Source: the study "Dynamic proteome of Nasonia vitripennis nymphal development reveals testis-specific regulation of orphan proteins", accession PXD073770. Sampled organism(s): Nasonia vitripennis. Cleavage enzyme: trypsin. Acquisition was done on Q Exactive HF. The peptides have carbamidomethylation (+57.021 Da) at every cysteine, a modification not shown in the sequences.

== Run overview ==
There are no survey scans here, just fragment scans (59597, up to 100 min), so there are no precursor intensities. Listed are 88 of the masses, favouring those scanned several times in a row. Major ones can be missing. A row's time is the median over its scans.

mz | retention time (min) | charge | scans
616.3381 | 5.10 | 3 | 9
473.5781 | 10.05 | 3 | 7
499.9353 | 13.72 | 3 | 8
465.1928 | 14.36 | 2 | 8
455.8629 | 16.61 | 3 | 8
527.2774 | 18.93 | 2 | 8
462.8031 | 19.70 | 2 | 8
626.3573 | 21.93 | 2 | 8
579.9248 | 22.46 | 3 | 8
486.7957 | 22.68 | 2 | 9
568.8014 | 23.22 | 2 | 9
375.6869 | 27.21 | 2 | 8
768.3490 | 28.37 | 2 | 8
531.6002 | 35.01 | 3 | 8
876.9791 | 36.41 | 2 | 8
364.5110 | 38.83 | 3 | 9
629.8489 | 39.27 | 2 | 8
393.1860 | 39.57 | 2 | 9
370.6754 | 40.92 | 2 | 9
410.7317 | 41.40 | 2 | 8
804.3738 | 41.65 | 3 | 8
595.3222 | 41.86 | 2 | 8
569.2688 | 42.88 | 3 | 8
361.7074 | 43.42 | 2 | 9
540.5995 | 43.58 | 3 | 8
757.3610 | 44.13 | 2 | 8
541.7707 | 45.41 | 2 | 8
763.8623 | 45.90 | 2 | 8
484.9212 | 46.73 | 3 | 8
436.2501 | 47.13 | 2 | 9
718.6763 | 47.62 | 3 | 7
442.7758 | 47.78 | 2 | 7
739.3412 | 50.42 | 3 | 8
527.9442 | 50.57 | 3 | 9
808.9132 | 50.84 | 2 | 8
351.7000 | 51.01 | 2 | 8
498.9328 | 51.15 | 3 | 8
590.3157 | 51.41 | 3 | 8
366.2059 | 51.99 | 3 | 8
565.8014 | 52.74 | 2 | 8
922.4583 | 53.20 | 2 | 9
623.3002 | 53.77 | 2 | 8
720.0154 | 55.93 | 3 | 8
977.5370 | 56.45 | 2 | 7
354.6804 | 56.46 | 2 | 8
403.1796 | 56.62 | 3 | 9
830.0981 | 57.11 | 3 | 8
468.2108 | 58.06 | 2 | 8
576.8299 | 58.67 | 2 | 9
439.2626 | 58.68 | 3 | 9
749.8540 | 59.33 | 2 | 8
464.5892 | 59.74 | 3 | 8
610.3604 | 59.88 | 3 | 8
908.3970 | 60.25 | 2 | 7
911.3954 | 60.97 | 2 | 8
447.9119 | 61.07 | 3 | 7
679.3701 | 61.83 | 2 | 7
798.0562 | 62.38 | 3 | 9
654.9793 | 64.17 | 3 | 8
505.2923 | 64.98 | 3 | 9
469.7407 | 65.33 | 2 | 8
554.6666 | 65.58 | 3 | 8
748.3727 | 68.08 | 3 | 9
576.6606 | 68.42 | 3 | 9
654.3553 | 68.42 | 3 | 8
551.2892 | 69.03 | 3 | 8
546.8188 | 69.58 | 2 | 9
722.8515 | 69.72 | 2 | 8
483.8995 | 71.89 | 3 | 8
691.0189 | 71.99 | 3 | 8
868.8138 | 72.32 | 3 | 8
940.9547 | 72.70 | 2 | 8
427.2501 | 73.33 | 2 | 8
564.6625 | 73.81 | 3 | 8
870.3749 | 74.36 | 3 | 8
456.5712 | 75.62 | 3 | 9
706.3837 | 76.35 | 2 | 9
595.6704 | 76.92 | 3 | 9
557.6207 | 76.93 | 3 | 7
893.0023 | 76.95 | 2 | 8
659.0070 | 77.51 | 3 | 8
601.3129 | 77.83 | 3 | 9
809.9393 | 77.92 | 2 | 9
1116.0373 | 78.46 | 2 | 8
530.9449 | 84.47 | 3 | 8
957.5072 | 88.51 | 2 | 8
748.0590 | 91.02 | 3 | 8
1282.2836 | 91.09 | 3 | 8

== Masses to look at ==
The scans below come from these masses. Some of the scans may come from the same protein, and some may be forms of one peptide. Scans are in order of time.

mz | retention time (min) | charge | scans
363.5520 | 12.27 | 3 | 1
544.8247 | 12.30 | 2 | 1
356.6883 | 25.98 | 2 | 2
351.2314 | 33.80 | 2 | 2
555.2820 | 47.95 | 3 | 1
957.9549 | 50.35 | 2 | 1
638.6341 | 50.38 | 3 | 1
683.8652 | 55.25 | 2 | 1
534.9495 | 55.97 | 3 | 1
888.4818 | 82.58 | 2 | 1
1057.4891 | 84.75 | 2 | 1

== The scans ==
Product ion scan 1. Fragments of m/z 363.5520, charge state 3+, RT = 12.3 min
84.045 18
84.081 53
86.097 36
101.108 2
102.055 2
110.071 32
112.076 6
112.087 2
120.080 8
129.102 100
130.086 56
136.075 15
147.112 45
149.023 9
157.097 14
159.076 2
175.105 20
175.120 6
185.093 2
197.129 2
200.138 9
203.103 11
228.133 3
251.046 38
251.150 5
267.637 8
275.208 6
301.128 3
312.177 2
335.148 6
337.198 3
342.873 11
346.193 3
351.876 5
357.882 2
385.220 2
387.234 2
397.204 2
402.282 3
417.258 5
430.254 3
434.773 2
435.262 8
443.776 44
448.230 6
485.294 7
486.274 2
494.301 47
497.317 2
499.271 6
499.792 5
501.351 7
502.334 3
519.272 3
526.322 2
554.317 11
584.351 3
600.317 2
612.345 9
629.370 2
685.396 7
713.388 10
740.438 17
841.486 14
Peak annotations:
mz,ion
147.112,y1 +K
275.208,y2 +K
502.334,y4 +NL
387.234,y6²⁺ +RD
443.776,y7²⁺ +L
494.301,y8²⁺ +T
203.103,b2 +TT
129.102,y1-H2O
130.086,y1-NH3
434.773,y7-H2O²⁺
435.262,y7-NH3²⁺
485.294,y8-H2O²⁺
185.093,b2-H2O
228.133,b4-NH3²⁺
175.105,a2
385.220,LRD internal
84.081,K-NH3 immonium
86.097,L/I immonium
101.108,K immonium
112.087,R-NH3 immonium
Putative peptide: TTLRDNLKK - 0.99
Protein: Aspartate aminotransferase (A0A7M7QNV9)

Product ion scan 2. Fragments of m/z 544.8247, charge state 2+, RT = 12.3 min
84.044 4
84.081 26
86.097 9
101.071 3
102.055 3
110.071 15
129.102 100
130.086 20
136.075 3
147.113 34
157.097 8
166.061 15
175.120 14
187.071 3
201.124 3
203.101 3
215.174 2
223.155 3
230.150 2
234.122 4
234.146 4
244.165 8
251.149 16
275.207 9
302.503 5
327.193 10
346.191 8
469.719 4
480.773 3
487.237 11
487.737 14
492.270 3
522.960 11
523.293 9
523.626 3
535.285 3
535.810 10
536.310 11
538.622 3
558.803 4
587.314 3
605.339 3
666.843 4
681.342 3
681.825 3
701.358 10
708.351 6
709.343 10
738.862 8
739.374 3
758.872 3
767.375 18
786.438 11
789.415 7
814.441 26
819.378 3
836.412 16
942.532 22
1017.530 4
Same neutral mass as scan 1, in a different charge state and at about the same time. Recurring here: that scan's b2, y1 and y2.
Peak annotations:
mz,ion
147.113,y1 +K
275.207,y2 +K
203.101,b2 +TT
587.314,b5 +LRD
701.358,b6 +N
814.441,b7 +L
942.532,b8 +K
129.102,y1-H2O
130.086,y1-NH3
536.310,prec-NH3²⁺
84.081,K-NH3 immonium
86.097,L/I immonium
Putative peptide: TTLRDNLKK - 0.98
Protein: Aspartate aminotransferase (A0A7M7QNV9)

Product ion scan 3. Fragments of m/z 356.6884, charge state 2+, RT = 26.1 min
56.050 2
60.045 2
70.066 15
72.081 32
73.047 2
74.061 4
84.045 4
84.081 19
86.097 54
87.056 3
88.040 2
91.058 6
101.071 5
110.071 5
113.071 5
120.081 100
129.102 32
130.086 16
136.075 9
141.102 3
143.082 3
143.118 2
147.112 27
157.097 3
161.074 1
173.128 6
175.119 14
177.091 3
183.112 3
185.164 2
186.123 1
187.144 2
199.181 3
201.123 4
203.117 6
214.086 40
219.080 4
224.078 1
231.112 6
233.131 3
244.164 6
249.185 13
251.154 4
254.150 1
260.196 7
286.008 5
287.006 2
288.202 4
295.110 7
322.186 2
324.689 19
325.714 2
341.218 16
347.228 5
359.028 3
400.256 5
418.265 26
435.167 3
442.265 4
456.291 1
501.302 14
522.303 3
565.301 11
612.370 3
Peak annotations: none
Putative peptide: unknown

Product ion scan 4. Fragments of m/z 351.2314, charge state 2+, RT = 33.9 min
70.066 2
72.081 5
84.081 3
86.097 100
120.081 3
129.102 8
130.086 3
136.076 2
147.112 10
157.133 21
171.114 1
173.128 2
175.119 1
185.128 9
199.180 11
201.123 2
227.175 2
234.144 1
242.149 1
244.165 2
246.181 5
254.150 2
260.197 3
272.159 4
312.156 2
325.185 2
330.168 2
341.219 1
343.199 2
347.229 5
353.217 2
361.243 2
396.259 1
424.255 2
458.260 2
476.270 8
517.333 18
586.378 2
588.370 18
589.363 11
Peak annotations:
mz,ion
147.112,y1 +K
246.181,y2 +V
347.229,y3 +T
517.333,y5 +GL
588.370,y6 +A
185.128,b2 +LA
242.149,b3 +G
129.102,y1-H2O
130.086,y1-NH3
157.133,a2
171.114,GL internal
173.128,TV-CO internal
201.123,TV internal
254.150,GLT-H2O internal
272.159,GLT internal
343.199,AGLT internal
72.081,V immonium
84.081,K-NH3 immonium
86.097,L/I immonium
Putative peptide: LAGLTVK - 0.99
Protein: Aspartate aminotransferase (A0A7M7QNV9)

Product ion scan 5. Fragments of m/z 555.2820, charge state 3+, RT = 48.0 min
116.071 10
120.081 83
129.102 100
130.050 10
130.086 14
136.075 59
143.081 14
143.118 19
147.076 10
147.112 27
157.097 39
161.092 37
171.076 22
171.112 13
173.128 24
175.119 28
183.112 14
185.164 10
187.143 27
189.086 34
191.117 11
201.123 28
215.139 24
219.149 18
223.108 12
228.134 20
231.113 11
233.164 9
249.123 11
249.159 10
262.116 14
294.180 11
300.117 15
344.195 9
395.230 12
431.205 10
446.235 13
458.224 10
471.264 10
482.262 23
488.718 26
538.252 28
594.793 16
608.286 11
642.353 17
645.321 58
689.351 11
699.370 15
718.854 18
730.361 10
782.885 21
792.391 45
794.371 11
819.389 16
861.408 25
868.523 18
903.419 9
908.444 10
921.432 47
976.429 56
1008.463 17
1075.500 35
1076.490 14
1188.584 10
Peak annotations:
mz,ion
175.119,y1 +R
446.235,y4 +EAA
689.351,y6 +KD
861.408,y8 +GD
431.205,y8²⁺
976.429,y9 +N[+0.9840]
488.718,y9²⁺
1075.500,y10 +V
538.252,y10²⁺
1188.584,y11 +L
594.793,y11²⁺
645.321,y12²⁺ +T
718.854,y13²⁺ +F
782.885,y15²⁺ +GA
157.097,b2 +VG
228.134,b3 +A
129.102,a2
143.081,AA internal
187.143,TL-CO internal
215.139,TL internal
231.113,FT-H2O internal
249.123,FT internal
120.081,F immonium
Putative peptide: VGAFTLVN[+0.9840]GDKDEAAR - 0.99
Protein: Aspartate aminotransferase (A0A7M7QNV9)

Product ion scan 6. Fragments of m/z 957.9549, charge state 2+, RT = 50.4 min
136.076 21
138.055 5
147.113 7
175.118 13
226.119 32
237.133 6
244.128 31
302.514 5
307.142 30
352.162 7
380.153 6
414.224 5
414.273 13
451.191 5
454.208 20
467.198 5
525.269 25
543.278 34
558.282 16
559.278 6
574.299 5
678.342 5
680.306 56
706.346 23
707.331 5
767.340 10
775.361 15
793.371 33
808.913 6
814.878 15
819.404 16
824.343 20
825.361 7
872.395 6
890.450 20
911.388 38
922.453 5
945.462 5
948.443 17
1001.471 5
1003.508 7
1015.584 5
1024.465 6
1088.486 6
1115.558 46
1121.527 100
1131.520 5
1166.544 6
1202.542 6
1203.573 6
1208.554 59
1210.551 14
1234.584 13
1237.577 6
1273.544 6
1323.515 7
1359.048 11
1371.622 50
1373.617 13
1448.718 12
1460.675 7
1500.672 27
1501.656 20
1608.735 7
Peak annotations:
mz,ion
147.113,y1 +K
307.142,y2 +C
454.208,y3 +F
680.306,y5 +PE
767.340,y6 +S
911.388,y8 +SG
1024.465,y9 +I
1121.527,y10 +P
1208.554,y11 +S
1371.622,y12 +Y
1500.672,y13 +E
814.878,y14²⁺ +K
872.395,y15²⁺ +D
543.278,b5
706.346,b6 +Y
793.371,b7 +S
1003.508,b9 +PI
1234.584,b12 +SGS
1460.675,b14 +PE
525.269,b5-H2O
775.361,b7-H2O
678.342,a6
948.443,prec-H2O²⁺
244.128,DK internal
136.076,Y immonium
Putative peptide: GLDKEYSPISGSPEFCK picked at isotope +1 - 0.99
Protein: Aspartate aminotransferase (A0A7M7QNV9)

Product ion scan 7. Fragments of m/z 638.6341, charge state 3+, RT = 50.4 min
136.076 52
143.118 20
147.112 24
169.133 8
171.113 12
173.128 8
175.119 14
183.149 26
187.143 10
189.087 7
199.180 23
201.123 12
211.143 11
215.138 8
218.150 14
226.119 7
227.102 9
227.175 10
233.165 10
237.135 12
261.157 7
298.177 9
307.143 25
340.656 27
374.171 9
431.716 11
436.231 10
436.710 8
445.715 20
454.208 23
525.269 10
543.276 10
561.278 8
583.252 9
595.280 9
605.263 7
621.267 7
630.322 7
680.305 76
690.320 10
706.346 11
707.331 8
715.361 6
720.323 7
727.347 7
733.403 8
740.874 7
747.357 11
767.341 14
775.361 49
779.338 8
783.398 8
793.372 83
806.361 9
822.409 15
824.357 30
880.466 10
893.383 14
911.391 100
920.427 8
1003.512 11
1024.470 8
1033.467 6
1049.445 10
Peak annotations:
mz,ion
147.112,y1 +K
307.143,y2 +C
454.208,y3 +F
583.252,y4 +E
680.305,y5 +P
340.656,y5²⁺
767.341,y6 +S
824.357,y7 +G
911.391,y8 +S
1024.470,y9 +I
171.113,b2 +GL
543.276,b5 +DKE
706.346,b6 +Y
793.372,b7 +S
445.715,b8²⁺ +P
1003.512,b9 +I
893.383,y8-H2O
920.427,y16-NH3²⁺
525.269,b5-H2O
775.361,b7-H2O
436.710,b8-H2O²⁺
143.118,a2
173.128,IS-CO internal
183.149,PI-CO internal
201.123,IS internal
211.143,PI internal
227.102,PE internal
298.177,SPI internal
374.171,PEF internal
136.076,Y immonium
Putative peptide: GLDKEYSPISGSPEFCK - 0.99
Protein: Aspartate aminotransferase (A0A7M7QNV9)

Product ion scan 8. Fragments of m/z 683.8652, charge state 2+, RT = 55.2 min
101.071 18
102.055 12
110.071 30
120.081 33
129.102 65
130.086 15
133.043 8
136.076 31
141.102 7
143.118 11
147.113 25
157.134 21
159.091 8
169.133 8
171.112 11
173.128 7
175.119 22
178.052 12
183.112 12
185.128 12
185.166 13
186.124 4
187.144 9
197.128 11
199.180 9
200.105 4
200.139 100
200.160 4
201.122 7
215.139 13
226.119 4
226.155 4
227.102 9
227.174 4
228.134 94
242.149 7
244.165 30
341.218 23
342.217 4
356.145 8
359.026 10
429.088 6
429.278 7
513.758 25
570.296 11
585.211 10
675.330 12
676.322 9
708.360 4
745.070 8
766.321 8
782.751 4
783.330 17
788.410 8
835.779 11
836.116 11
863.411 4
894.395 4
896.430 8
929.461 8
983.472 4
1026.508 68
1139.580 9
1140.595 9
Peak annotations:
mz,ion
147.113,y1 +K
244.165,y2 +P
929.461,y8
1026.508,y9 +P
513.758,y9²⁺
570.296,y10²⁺ +L
228.134,b2 +NI
341.218,b3 +L
129.102,y1-H2O
130.086,y1-NH3
226.155,y2-H2O
200.139,a2
169.133,VP-CO internal
197.128,VP internal
199.180,IL-CO internal
227.102,PE internal
227.174,IL internal
356.145,PEE internal
585.211,PEEND internal
102.055,E immonium
Putative peptide: NILPEENDVVPK - 0.90
Protein: Transportin-3 (100118891, A0A7M7G4E1)

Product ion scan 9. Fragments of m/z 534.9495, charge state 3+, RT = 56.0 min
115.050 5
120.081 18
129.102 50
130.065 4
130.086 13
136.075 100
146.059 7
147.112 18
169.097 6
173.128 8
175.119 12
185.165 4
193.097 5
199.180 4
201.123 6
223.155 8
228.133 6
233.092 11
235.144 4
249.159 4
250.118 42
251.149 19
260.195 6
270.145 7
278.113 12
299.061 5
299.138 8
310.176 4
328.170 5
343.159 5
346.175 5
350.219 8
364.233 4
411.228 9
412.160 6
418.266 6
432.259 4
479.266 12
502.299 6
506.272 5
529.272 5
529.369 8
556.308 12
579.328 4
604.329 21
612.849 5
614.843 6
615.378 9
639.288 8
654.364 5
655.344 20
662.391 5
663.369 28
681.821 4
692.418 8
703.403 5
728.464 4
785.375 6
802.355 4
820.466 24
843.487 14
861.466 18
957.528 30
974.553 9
Peak annotations:
mz,ion
175.119,y1 +R
432.259,y4 +SGL
820.466,y8
957.528,y9 +H
479.266,y9²⁺
579.328,y11²⁺ +TV
614.843,y12²⁺ +A
663.369,y13²⁺ +P
278.113,b2 +NY
654.364,y13-H2O²⁺
250.118,a2
529.272,prec-NH3³⁺
169.097,PA internal
173.128,TV-CO internal
201.123,TV internal
270.145,PAT internal
506.272,PATVH internal
120.081,F immonium
136.075,Y immonium
Putative peptide: NYPATVHGAFLSGLR - 0.99
Protein: Lysine-specific histone demethylase (A0A7M7M2F2)
Further peaks fit a co-eluting peptide: GGYVLHIGTVGEGTLK (3+), giving b2 115.050, y1 147.112, y2 260.195, y4 418.266, y6 604.329, y9 861.466, y10 974.553

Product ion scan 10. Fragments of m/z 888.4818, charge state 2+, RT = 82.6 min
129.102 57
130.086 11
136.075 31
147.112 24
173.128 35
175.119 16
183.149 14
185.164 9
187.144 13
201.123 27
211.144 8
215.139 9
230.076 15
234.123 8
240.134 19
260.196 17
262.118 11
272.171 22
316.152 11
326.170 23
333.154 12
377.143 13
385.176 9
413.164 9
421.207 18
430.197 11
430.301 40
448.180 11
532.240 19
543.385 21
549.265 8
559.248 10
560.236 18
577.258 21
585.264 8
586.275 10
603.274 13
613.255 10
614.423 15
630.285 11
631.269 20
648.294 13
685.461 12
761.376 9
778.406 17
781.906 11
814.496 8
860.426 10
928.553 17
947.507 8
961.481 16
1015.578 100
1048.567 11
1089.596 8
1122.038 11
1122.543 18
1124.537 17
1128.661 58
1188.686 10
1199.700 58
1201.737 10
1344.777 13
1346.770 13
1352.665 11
Peak annotations:
mz,ion
147.112,y1 +K
260.196,y2 +L
430.301,y4 +GL
543.385,y5 +I
614.423,y6 +A
685.461,y7 +A
814.496,y8 +E
928.553,y9 +N
1015.578,y10 +S
1128.661,y11 +I
1199.700,y12 +A
1346.770,y13 +F
201.123,b2 +SL
316.152,b3 +D
430.197,b4 +N
577.258,b5 +F
648.294,b6 +A
761.376,b7 +I
129.102,y1-H2O
130.086,y1-NH3
413.164,b4-NH3
559.248,b5-H2O
560.236,b5-NH3
630.285,b6-H2O
631.269,b6-NH3
173.128,a2
549.265,a5
230.076,DN internal
234.123,NF-CO internal
262.118,NF internal
333.154,NFA internal
377.143,DNF internal
448.180,DNFA internal
Putative peptide: SLDNFAISNEAAIGLLK - 0.99
Protein: Transportin-3 (100118891, A0A7M7G4E1)

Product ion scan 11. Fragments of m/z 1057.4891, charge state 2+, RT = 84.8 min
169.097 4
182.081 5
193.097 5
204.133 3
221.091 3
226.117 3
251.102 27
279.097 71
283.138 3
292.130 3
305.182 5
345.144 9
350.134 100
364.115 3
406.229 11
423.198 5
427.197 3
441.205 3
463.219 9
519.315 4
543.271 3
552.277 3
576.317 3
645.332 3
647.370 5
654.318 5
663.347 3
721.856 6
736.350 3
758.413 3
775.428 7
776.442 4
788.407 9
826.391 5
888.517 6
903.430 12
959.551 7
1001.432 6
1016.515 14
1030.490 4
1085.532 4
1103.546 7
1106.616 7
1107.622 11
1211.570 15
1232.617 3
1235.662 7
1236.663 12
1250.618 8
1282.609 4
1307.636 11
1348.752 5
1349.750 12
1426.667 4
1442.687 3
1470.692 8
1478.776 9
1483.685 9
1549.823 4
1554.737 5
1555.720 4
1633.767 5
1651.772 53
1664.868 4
Peak annotations:
mz,ion
182.081,y1 +Y
345.144,y2 +Y
1001.432,y8
1211.570,y10 +PL
1282.609,y11 +A
1426.667,y13 +GS
1483.685,y14 +G
1554.737,y15 +A
1651.772,y16 +P
826.391,y16²⁺
279.097,b2 +DY
350.134,b3 +A
463.219,b4 +L
903.430,b10
1250.618,b13 +PLH
1633.767,y16-H2O
1232.617,b13-H2O
251.102,a2
169.097,PA internal
193.097,GY-CO internal
221.091,GY internal
226.117,PAG internal
283.138,PAGG internal
292.130,SFG internal
576.317,PLHDI internal
663.347,PLHDIS internal
Putative peptide: DYALPAGGSAPLHDISFGYY - 0.90
Protein: Uncharacterized protein (A0A7M7HIP3)
Further peaks fit a co-eluting peptide: VTTM[+15.9949]DAELEFAIQQITTGK (2+), giving y2 204.133, y3 305.182, y4 406.229, y5 519.315, y6 647.370, y7 775.428, y8 888.517, y9 959.551, y10 1106.616, y11 1235.662, y12 1348.752

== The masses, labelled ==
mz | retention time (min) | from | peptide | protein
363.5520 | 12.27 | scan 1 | TTLRDNLKK | Aspartate aminotransferase (A0A7M7QNV9)
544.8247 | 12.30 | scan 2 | TTLRDNLKK | Aspartate aminotransferase (A0A7M7QNV9)
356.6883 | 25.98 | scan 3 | unknown | -
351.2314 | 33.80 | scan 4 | LAGLTVK | Aspartate aminotransferase (A0A7M7QNV9)
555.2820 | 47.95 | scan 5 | VGAFTLVN[+0.9840]GDKDEAAR | Aspartate aminotransferase (A0A7M7QNV9)
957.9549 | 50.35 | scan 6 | GLDKEYSPISGSPEFCK picked at isotope +1 | Aspartate aminotransferase (A0A7M7QNV9)
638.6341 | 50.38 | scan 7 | GLDKEYSPISGSPEFCK | Aspartate aminotransferase (A0A7M7QNV9)
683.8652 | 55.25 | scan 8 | NILPEENDVVPK | Transportin-3 (A0A7M7G4E1)
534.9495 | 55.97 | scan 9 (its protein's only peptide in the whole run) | NYPATVHGAFLSGLR | Lysine-specific histone demethylase (A0A7M7M2F2) (rests on one peptide)
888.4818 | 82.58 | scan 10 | SLDNFAISNEAAIGLLK | Transportin-3 (A0A7M7G4E1)
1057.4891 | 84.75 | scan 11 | DYALPAGGSAPLHDISFGYY | Uncharacterized protein (A0A7M7HIP3)

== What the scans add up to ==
- Scans 1, 2, 4, 5, 6 and 7: 4 peptides of Aspartate aminotransferase (A0A7M7QNV9). These scans cover residues 185-201, 265-271, 382-397 and 450-458 of its 524 residues.
- Scans 8 and 10: 2 peptides of Transportin-3 (100118891, A0A7M7G4E1). These scans cover residues 472-483 and 569-585 of its 948 residues.